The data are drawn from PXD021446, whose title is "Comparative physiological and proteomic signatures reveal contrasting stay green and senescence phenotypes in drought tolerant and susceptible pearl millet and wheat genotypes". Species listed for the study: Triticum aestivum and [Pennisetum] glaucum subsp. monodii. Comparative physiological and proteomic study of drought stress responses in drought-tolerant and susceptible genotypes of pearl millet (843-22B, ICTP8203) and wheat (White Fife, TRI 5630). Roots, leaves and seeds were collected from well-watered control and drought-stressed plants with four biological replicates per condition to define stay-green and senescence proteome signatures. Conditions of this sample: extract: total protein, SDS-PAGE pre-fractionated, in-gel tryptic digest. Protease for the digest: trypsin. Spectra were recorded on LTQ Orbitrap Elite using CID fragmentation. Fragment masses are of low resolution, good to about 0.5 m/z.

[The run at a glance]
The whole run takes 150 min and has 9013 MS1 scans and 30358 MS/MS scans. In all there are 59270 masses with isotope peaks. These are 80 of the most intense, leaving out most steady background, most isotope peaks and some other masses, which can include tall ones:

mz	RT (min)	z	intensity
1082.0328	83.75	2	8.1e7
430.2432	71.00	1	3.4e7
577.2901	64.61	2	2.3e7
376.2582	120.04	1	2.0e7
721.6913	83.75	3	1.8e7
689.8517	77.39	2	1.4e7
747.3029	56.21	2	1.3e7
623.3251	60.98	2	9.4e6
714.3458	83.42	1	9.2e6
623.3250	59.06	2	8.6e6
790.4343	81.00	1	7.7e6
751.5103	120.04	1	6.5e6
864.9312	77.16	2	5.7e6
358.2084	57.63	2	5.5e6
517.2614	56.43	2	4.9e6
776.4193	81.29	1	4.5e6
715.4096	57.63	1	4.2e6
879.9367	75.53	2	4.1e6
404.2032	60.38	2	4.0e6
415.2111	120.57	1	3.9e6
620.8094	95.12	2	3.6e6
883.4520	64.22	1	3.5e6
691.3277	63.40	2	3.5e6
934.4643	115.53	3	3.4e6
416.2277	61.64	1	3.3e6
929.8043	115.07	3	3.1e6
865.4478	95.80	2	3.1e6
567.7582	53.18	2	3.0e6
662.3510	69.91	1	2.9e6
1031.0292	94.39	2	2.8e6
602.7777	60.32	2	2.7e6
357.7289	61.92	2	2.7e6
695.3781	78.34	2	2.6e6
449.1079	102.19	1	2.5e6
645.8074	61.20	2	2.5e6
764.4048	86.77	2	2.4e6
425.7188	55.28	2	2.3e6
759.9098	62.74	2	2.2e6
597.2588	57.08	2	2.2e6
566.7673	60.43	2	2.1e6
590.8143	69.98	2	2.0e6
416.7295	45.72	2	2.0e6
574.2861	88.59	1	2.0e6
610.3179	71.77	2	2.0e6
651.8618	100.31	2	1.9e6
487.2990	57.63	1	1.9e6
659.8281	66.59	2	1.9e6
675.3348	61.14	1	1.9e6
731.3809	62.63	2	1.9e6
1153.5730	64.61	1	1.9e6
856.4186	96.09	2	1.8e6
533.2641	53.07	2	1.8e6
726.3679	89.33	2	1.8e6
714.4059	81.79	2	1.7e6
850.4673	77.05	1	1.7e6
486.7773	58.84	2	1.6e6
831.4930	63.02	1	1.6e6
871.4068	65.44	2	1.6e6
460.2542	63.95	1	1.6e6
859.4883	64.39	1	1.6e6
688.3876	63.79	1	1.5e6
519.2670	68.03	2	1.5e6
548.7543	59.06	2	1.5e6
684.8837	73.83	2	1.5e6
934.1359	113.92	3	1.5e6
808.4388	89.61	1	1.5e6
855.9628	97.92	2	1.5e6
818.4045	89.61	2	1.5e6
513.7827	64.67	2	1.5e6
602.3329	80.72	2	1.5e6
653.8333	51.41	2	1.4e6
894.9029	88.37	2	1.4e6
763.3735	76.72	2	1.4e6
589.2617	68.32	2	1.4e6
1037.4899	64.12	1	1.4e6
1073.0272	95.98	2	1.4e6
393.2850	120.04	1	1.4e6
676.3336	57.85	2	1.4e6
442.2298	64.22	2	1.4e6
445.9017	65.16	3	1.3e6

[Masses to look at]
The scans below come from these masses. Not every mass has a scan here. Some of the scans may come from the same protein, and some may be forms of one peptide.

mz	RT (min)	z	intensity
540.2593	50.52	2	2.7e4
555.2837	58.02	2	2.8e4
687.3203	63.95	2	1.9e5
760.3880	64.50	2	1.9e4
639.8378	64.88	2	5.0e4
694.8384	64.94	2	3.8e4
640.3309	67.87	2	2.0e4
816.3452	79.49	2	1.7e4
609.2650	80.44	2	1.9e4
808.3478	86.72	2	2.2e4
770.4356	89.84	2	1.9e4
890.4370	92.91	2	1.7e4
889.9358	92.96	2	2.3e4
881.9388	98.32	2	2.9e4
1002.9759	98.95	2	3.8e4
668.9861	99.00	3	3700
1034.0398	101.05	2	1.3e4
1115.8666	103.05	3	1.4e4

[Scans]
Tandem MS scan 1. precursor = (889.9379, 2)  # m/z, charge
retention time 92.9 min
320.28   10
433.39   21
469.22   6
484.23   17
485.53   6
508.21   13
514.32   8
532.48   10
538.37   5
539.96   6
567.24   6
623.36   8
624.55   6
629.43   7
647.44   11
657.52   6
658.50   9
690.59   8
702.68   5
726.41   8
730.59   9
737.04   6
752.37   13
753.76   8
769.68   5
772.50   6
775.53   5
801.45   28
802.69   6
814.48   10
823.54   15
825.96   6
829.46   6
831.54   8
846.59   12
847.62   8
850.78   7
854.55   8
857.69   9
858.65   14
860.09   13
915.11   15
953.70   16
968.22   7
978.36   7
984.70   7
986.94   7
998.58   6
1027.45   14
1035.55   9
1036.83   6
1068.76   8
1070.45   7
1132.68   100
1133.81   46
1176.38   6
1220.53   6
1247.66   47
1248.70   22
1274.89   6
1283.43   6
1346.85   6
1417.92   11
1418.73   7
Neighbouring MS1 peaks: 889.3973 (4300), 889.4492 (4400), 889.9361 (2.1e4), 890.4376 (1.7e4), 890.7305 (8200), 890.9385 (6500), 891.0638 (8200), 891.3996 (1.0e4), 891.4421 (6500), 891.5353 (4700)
Peak assignments: 508.21 (y4), 623.36 (y5 +D), 752.37 (y6 +E), 1035.55 (y9 +GLL), 1132.68 (y10 +P), 1247.66 (y11 +D), 1346.85 (y12 +V), 1417.92 (y13 +A), 433.39 (b4), 532.48 (b5 +V), 647.44 (b6 +D), 801.45 (b8 +PG), 1027.45 (b10 +LL), 514.32 (b5-H2O), 629.43 (b6-H2O), 726.41 (b7-H2O), 1133.81 (y10 iso1), 1248.70 (y11 iso1), 1418.73 (y13 iso1)
Possible peptides:
- ITFAVDPGLLEDGM[Oxidation]ER, 99%

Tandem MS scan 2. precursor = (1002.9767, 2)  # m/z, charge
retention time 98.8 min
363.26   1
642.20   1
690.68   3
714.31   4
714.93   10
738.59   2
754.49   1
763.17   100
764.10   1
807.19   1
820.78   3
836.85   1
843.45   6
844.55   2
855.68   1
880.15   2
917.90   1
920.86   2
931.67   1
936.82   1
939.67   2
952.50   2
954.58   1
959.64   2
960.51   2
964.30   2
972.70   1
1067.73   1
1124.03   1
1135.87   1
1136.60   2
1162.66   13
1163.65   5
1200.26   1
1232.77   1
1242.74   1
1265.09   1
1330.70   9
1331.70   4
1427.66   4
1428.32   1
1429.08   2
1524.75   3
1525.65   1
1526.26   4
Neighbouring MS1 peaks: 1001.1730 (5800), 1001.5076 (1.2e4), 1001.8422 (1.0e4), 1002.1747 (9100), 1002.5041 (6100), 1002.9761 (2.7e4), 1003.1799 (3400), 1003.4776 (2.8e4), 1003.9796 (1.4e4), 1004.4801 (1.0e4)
Peak assignments: 690.68 (y6), 1162.66 (y10), 1330.70 (y12 +PA), 1427.66 (y13 +P), 714.31 (y13²⁺), 1524.75 (y14 +P), 763.17 (y14²⁺), 820.78 (y15²⁺ +D), 843.45 (b8), 844.55 (b8 iso1), 1163.65 (y10 iso1), 1331.70 (y12 iso1), 1525.65 (y14 iso1)
Possible peptides:
- DYSDPPPAPLFDAEELTK, 90%

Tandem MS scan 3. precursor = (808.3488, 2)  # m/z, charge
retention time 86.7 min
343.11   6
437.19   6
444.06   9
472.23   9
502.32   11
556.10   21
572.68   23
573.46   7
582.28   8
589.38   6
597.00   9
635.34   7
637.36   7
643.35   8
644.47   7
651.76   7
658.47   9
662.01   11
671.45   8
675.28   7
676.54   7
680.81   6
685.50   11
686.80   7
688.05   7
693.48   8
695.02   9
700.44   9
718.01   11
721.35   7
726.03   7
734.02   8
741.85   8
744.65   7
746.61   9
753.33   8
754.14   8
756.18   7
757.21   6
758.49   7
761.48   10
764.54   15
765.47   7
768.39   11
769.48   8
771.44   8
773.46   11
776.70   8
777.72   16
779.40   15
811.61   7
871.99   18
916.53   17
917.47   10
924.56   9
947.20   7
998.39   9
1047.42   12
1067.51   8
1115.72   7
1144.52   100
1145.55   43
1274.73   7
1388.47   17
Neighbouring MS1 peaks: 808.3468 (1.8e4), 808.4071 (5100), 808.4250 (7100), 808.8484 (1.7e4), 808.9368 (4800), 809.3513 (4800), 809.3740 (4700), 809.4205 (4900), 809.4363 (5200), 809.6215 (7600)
Peak assignments: 556.10 (y4), 671.45 (y5 +D), 916.53 (y7 +MN), 1047.42 (y8 +M), 1144.52 (y9 +P), 572.68 (y9²⁺), 637.36 (y10²⁺ +E), 1388.47 (y11 +D), 695.02 (y11²⁺), 343.11 (b3 +IND), 472.23 (b4 +E), 700.44 (b6 +PM), 768.39 (y6-NH3), 917.47 (y7 iso1), 1145.55 (y9 iso1)
Possible peptides:
- INDEPMMNDSFFR, 99%

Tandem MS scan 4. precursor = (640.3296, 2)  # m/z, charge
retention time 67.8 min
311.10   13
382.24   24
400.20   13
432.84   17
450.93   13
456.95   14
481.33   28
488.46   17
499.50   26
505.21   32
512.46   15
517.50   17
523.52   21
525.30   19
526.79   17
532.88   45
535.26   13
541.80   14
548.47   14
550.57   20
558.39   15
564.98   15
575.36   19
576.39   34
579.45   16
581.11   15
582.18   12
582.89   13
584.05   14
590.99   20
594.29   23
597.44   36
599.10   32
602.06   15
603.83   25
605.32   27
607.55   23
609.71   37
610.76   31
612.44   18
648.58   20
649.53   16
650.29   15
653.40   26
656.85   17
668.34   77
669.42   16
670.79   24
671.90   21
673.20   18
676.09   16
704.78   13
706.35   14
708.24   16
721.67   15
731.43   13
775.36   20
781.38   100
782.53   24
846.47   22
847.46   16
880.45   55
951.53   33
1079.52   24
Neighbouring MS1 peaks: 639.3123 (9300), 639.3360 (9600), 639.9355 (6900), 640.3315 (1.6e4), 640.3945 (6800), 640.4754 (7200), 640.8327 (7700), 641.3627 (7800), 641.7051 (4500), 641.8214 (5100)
Peak assignments: 505.21 (y4), 668.34 (y5 +Y), 781.38 (y6 +I), 880.45 (y7 +V), 951.53 (y8 +A), 1079.52 (y10 +GA), 400.20 (b5), 612.44 (b7 +VI), 775.36 (b8 +Y), 311.10 (b4-H2O), 382.24 (b5-H2O), 481.33 (b6-H2O), 594.29 (b7-H2O), 669.42 (y5 iso1), 782.53 (y6 iso1)
Possible peptides:
- SLGAAVIYN[Deamidated]NEK, 50%
- SLGAAVIYNN[Deamidated]EK, 45%

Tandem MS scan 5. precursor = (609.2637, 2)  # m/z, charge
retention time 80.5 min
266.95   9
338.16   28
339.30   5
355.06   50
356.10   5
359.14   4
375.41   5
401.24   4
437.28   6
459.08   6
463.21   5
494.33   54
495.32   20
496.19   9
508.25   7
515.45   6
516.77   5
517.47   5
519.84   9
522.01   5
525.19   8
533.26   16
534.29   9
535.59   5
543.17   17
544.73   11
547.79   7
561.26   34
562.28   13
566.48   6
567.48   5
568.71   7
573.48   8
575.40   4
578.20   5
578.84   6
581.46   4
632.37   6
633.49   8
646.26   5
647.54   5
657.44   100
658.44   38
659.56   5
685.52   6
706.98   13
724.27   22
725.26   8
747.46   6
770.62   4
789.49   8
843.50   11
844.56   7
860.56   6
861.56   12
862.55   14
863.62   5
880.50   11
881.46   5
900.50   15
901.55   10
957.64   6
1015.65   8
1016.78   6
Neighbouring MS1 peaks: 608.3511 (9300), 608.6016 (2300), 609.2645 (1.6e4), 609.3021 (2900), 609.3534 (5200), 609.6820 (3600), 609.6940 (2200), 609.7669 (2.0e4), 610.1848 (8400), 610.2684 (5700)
Peak assignments: 338.16 (y2 +YR), 437.28 (y3 +V), 494.33 (y4 +G), 657.44 (y5 +Y), 843.50 (y6 +W), 900.50 (y7 +G), 1015.65 (y8 +D), 508.25 (y8²⁺), 561.26 (b5), 724.27 (b6 +Y), 880.50 (b8 +GV), 543.17 (b5-H2O), 533.26 (a5), 495.32 (y4 iso1), 562.28 (b5 iso1), 658.44 (y5 iso1), 725.26 (b6 iso1), 844.56 (y6 iso1), 881.46 (b8 iso1), 901.55 (y7 iso1), 1016.78 (y8 iso1)
Possible peptides:
- DSDGWYGVYR, 99%

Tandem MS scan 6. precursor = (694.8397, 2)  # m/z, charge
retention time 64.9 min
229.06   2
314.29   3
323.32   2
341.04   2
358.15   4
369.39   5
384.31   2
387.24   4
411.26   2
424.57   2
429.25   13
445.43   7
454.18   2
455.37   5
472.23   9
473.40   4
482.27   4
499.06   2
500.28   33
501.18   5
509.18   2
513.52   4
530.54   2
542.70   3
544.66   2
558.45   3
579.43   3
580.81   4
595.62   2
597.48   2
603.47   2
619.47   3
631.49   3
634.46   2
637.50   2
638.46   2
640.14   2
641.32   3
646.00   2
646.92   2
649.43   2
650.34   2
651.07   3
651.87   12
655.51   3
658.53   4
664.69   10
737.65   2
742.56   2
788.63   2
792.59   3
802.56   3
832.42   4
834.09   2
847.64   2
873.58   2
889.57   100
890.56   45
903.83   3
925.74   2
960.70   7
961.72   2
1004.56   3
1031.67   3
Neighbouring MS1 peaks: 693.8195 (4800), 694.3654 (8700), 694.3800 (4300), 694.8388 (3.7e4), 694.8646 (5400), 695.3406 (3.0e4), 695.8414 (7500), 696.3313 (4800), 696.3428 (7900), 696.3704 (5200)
Peak assignments: 889.57 (y9), 1031.67 (y11 +AA), 358.15 (b3 +DIE), 429.25 (b4 +A), 500.28 (b5 +A), 411.26 (b4-H2O), 482.27 (b5-H2O), 579.43 (b6-H2O), 472.23 (a5), 501.18 (b5 iso1), 890.56 (y9 iso1)
Possible peptides:
- DIEAAPPGGEYAAK, 99%

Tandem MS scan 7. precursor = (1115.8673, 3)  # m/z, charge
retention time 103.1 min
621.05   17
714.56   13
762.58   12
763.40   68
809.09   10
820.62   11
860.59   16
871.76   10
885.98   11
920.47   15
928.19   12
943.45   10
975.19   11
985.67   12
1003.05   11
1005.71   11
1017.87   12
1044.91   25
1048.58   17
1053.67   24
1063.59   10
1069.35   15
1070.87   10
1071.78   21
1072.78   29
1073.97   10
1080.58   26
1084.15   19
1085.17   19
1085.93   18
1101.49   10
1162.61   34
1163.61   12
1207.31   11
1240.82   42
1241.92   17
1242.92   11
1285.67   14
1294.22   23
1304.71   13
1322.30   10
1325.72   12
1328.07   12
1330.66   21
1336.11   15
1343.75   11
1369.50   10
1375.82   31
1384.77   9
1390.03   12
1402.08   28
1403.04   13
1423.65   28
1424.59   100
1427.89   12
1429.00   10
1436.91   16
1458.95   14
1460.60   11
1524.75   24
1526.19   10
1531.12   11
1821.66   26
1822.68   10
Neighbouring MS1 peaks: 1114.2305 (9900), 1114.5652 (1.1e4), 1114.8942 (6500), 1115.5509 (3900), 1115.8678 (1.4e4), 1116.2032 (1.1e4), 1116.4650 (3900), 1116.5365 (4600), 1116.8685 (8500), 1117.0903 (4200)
Peak assignments: none made
Possible peptides: not identified

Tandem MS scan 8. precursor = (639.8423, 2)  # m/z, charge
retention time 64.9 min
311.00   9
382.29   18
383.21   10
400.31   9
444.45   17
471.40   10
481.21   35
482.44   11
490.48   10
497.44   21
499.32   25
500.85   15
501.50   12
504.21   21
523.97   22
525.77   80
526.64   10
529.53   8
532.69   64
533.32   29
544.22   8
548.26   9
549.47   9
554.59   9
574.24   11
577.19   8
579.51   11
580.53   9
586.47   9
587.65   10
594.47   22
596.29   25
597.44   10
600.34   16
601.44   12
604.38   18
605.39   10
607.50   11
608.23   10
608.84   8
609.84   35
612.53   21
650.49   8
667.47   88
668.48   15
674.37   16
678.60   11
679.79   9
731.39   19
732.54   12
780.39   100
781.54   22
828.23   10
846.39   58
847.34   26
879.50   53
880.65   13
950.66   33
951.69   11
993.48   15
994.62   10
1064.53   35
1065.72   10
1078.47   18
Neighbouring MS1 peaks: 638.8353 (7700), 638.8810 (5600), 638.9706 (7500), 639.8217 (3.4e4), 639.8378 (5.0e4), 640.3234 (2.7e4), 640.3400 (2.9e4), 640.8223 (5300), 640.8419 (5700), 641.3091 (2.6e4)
Peak assignments: 504.21 (y4), 667.47 (y5 +Y), 780.39 (y6 +I), 879.50 (y7 +V), 950.66 (y8 +A), 1078.47 (y10 +GA), 400.31 (b5), 499.32 (b6 +V), 612.53 (b7 +I), 382.29 (b5-H2O), 481.21 (b6-H2O), 594.47 (b7-H2O), 668.48 (y5 iso1), 781.54 (y6 iso1), 880.65 (y7 iso1), 951.69 (y8 iso1)
Possible peptides:
- SLGAAVIYNNEK, 90%

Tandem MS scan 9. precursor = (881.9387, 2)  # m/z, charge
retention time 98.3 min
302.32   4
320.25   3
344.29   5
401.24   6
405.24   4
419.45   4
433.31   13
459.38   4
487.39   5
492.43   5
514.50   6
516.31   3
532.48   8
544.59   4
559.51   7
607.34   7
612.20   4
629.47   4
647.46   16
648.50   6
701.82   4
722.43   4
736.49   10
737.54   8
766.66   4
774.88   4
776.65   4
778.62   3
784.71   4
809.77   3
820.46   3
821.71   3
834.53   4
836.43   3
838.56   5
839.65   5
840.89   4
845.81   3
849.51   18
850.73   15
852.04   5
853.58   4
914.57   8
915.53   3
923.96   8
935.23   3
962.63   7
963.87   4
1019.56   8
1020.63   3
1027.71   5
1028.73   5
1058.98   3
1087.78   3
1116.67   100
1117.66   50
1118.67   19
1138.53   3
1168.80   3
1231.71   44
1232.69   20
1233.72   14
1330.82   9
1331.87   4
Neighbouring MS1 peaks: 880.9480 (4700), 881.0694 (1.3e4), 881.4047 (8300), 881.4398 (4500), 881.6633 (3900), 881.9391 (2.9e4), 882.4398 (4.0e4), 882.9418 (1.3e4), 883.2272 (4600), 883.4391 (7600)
Against scan 1, this peptide measures about 16.00 Da lighter. Recurring here: scan 1's b4, b5, b6 and b10. Moved by the same mass: scan 1's y4 to 492.43, y5 to 607.34, y6 to 736.49, y9 to 1019.56, y10 to 1116.67.
Peak assignments: 492.43 (y4), 607.34 (y5 +D), 736.49 (y6 +E), 849.51 (y7 +L), 962.63 (y8 +L), 1019.56 (y9 +G), 1116.67 (y10 +P), 1231.71 (y11 +D), 1330.82 (y12 +V), 433.31 (b4), 532.48 (b5 +V), 647.46 (b6 +D), 914.57 (b9 +PGL), 1027.71 (b10 +L), 344.29 (b3-H2O), 514.50 (b5-H2O), 629.47 (b6-H2O), 648.50 (b6 iso1), 915.53 (b9 iso1), 1020.63 (y9 iso1), 1117.66 (y10 iso1), 1232.69 (y11 iso1), 1331.87 (y12 iso1)
Possible peptides:
- ITFAVDPGLLEDGMER, 99%

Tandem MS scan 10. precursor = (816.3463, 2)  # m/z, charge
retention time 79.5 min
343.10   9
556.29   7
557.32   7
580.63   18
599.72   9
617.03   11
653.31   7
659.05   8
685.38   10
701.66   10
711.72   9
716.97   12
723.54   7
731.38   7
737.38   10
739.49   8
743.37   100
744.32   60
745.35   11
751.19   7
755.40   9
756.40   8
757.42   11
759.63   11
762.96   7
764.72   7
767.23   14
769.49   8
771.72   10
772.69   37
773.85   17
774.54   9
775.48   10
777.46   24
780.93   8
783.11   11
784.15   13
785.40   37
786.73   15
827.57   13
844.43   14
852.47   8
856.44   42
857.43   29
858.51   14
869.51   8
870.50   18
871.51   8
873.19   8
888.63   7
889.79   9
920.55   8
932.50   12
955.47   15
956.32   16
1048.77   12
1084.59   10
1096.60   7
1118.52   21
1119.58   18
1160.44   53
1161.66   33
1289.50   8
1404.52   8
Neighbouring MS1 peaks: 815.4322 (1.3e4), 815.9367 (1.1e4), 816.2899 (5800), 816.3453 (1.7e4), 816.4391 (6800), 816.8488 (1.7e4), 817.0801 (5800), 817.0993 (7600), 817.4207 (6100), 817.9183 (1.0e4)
Against scan 3, the neutral mass is about 16.00 Da heavier. Recurring here: that scan's b3 and y4. Shifted by that mass: that scan's y7 to 932.50, y9 to 1160.44, y11 to 1404.52.
Peak assignments: 556.29 (y4), 785.40 (y6 +ND), 932.50 (y7 +M[Oxidation]), 1160.44 (y9 +PM), 1289.50 (y10 +E), 1404.52 (y11 +D), 343.10 (b3 +IND), 653.31 (y5-H2O)
Possible peptides:
- INDEPMM[Oxidation]NDSFFR, 85%

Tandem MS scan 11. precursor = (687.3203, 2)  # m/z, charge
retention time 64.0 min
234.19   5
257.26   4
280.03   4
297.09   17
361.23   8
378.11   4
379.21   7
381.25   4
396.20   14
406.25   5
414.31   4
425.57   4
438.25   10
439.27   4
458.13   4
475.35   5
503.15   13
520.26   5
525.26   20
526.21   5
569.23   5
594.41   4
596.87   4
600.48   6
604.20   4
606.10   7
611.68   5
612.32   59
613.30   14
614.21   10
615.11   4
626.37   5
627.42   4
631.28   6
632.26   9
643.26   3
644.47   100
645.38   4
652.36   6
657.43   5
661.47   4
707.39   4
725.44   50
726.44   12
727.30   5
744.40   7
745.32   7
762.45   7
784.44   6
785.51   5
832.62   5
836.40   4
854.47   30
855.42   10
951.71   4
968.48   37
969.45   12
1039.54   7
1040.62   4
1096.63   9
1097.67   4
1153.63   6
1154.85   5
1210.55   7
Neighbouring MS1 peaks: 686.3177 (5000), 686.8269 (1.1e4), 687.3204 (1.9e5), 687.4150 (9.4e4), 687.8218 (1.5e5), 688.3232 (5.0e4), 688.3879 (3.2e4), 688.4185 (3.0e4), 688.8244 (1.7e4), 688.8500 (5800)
Peak assignments: 234.19 (y2 +SK), 381.25 (y3 +F), 438.25 (y4 +G), 525.26 (y5 +S), 612.32 (y6 +S), 725.44 (y7 +L), 854.47 (y8 +E), 968.48 (y9 +N), 1039.54 (y10 +A), 1096.63 (y11 +G), 1153.63 (y12 +G), 406.25 (b5), 520.26 (b6 +N), 762.45 (b8 +EL), 594.41 (y6-H2O), 707.39 (y7-H2O), 836.40 (y8-H2O), 503.15 (b6-NH3), 631.28 (b7-H2O), 632.26 (b7-NH3), 744.40 (b8-H2O), 378.11 (a5), 526.21 (y5 iso1), 613.30 (y6 iso1), 726.44 (y7 iso1), 855.42 (y8 iso1), 969.45 (y9 iso1), 1040.62 (y10 iso1), 1097.67 (y11 iso1)
Possible peptides:
- YGGGANELSSGFSK, 95%

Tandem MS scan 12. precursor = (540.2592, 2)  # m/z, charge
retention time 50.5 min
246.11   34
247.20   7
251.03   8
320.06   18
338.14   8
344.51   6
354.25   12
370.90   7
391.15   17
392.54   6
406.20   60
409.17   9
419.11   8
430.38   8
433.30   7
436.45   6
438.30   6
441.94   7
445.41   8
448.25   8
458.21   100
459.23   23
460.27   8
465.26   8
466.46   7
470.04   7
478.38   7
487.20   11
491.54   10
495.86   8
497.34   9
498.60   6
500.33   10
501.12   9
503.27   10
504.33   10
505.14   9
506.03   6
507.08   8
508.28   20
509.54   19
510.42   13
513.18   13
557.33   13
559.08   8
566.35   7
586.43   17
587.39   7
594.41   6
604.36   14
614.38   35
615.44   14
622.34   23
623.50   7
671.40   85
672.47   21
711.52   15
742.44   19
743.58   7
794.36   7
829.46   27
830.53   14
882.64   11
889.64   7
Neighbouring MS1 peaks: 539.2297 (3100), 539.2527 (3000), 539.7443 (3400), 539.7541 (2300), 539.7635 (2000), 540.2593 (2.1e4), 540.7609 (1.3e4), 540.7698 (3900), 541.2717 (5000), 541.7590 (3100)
Peak assignments: 246.11 (y2 +AR), 458.21 (y4 +PD), 557.33 (y5 +V), 614.38 (y6 +G), 671.40 (y7 +G), 742.44 (y8 +A), 829.46 (y9 +S), 251.03 (b2 +YS), 338.14 (b3 +S), 409.17 (b4 +A), 622.34 (b7 +GGV), 406.20 (y9-H2O²⁺), 391.15 (b4-H2O), 448.25 (b5-H2O), 604.36 (b7-H2O), 438.30 (a5), 594.41 (a7), 459.23 (y4 iso1), 615.44 (y6 iso1), 623.50 (b7 iso1), 672.47 (y7 iso1), 743.58 (y8 iso1), 830.53 (y9 iso1)
Possible peptides:
- YSSAGGVPDAR, 99%

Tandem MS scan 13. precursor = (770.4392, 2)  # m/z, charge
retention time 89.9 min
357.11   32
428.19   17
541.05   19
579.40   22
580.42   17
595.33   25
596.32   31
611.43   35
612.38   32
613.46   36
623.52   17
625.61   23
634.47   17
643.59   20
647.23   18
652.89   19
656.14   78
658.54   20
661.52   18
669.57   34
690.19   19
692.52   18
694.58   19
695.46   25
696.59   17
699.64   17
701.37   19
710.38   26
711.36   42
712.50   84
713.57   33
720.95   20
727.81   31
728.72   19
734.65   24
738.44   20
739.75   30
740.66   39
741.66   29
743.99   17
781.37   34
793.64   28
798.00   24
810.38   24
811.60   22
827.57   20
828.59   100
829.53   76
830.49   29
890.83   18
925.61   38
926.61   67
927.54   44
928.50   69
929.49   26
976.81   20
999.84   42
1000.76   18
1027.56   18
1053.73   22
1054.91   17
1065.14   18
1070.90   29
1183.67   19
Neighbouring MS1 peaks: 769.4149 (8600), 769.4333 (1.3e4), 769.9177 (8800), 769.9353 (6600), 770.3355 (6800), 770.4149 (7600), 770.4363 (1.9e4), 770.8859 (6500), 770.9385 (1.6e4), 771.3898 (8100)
Peak assignments: 712.50 (y6), 827.57 (y7 +D), 928.50 (y8 +T), 999.84 (y9 +A), 1070.90 (y10 +A), 1183.67 (y11 +I), 357.11 (b3 +LGW), 828.59 (b8), 925.61 (b9 +P), 694.58 (y6-H2O), 1053.73 (y10-NH3), 695.46 (b7-H2O or y6-NH3), 929.49 (y8 iso1), 1000.76 (y9 iso1), 1054.91 (y10-NH3 iso1)
Possible peptides:
- LGWIAATDPK[Carbamyl]GVLR, 90%

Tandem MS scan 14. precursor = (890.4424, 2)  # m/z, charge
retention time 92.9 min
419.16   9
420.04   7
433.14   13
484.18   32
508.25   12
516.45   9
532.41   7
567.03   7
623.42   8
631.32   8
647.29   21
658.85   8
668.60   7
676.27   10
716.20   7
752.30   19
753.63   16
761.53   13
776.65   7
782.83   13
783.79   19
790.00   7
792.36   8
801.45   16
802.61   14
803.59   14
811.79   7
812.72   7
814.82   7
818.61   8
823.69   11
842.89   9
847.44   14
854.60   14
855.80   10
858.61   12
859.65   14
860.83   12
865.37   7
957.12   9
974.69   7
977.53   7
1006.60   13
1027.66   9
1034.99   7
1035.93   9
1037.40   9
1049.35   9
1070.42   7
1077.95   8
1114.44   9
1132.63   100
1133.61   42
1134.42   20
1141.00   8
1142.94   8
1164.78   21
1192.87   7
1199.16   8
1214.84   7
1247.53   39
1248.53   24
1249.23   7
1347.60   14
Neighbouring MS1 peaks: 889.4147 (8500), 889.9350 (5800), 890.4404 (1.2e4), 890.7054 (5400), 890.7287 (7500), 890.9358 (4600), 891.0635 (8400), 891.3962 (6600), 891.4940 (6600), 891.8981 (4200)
Peak assignments: 508.25 (y4), 623.42 (y5 +D), 752.30 (y6 +E), 865.37 (y7 +L), 1132.63 (y10 +PGL), 567.03 (y10²⁺), 1247.53 (y11 +D), 782.83 (y14²⁺ +FAV), 532.41 (b5), 647.29 (b6 +D), 801.45 (b8 +PG), 1027.66 (b10 +LL), 847.44 (y7-H2O), 433.14 (b4 or y3-H2O), 1133.61 (y10 iso1), 1248.53 (y11 iso1)
Possible peptides:
- ITFAVDPGLLEDGM[Oxidation]ER at M+1, 90%

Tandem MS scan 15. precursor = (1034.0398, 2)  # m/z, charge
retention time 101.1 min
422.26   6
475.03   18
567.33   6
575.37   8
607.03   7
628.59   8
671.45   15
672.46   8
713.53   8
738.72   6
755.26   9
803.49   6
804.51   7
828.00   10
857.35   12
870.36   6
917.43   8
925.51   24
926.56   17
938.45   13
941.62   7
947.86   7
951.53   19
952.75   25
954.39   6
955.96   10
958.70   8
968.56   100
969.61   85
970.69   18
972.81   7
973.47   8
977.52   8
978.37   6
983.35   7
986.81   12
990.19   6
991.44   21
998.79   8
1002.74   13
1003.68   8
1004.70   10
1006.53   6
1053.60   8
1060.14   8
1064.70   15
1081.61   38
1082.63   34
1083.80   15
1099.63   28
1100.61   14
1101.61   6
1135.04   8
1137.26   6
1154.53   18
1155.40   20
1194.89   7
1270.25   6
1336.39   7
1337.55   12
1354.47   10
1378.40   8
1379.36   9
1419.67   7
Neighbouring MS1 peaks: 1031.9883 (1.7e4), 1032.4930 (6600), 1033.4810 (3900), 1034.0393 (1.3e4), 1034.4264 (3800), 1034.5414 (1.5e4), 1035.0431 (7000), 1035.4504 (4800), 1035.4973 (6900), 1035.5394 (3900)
Peak assignments: 671.45 (y5), 968.56 (y8 +PSL), 1081.61 (y9 +I), 1194.89 (y10 +L), 1099.63 (b10), 951.53 (y8-NH3), 1064.70 (y9-NH3), 672.46 (y5 iso1), 1100.61 (b10 iso1)
Possible peptides:
- NDADNLTELIPSLPVEK[Carbamyl]R, 40%

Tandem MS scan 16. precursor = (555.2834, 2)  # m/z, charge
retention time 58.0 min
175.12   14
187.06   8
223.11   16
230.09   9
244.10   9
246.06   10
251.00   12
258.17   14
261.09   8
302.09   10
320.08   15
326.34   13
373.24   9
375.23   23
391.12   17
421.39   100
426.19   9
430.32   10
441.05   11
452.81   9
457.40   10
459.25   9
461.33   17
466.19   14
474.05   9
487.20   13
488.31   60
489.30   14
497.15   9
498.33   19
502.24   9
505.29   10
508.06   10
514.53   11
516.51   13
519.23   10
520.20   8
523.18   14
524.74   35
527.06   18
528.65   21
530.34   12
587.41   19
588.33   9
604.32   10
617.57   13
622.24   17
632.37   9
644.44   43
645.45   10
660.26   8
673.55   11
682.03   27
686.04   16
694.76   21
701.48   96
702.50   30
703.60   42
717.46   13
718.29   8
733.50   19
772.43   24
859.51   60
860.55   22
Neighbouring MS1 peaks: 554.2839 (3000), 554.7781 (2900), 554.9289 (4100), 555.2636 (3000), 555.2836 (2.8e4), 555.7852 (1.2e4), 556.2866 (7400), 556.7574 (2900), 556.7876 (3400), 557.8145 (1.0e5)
Peak assignments: 175.12 (y1 +R), 246.06 (y2 +A), 375.23 (y3 +E), 488.31 (y4 +L), 587.41 (y5 +V), 644.44 (y6 +G), 701.48 (y7 +G), 772.43 (y8 +A), 859.51 (y9 +S), 430.32 (y9²⁺), 251.00 (b2 +YS), 466.19 (b5 +SAG), 523.18 (b6 +G), 622.24 (b7 +V), 421.39 (y9-H2O²⁺), 320.08 (b3-H2O), 391.12 (b4-H2O), 604.32 (b7-H2O), 223.11 (a2), 489.30 (y4 iso1), 588.33 (y5 iso1), 645.45 (y6 iso1), 702.50 (y7 iso1), 860.55 (y9 iso1)
Possible peptides:
- YSSAGGVLEAR, 99%

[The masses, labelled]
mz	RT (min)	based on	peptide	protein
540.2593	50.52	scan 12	YSSAGGVPDAR	Aminotransferase class I/classII large domain-containing protein (A0A3B6QM94)
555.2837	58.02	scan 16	YSSAGGVLEAR	a variant or close relative of Aminotransferase class I/classII large domain-containing protein (A0A3B6QM94)
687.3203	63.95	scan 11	YGGGANELSSGFSK	AQP3
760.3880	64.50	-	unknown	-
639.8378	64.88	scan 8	SLGAAVIYNNEK	AQP3
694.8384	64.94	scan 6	DIEAAPPGGEYAAK	a variant or close relative of AQP3
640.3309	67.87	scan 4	SLGAAVIYN[Deamidated]NEK (site uncertain)	AQP3
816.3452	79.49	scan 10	INDEPMM[Oxidation]NDSFFR	Sulfotransferase (A0A3B5Y3I8)
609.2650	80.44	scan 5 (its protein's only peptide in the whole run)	DSDGWYGVYR	Dipeptidylpeptidase IV N-terminal domain-containing protein (A0A9R1GDP1) (rests on one peptide)
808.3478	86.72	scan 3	INDEPMMNDSFFR	Sulfotransferase (A0A3B5Y3I8)
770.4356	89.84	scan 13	LGWIAATDPK[Carbamyl]GVLR	Aminotransferase class I/classII large domain-containing protein (A0A3B6QM94)
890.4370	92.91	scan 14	ITFAVDPGLLEDGM[Oxidation]ER at M+1	Aminotransferase class I/classII large domain-containing protein (A0A3B6QM94)
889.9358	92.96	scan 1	ITFAVDPGLLEDGM[Oxidation]ER	Aminotransferase class I/classII large domain-containing protein (A0A3B6QM94)
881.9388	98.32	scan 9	ITFAVDPGLLEDGMER	Aminotransferase class I/classII large domain-containing protein (A0A3B6QM94)
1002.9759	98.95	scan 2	DYSDPPPAPLFDAEELTK	AQP3
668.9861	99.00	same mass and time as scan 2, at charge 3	DYSDPPPAPLFDAEELTK	AQP3
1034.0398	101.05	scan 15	NDADNLTELIPSLPVEK[Carbamyl]R (only a guess)	Sulfotransferase (A0A3B5Y3I8), if the peptide is right
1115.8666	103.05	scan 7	unknown	-

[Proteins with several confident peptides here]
- Scans 1, 9, 12, 13, 14 and 16: 4 peptides of Aminotransferase class I/classII large domain-containing protein (A0A3B6QM94, Triticum aestivum) or of its close relatives.
- Scans 2, 4, 6, 8 and 11: 4 peptides of Aquaporin 3 (Gill blood group) (AQP3, A0A9R1EVY1, Triticum aestivum) or of its close relatives.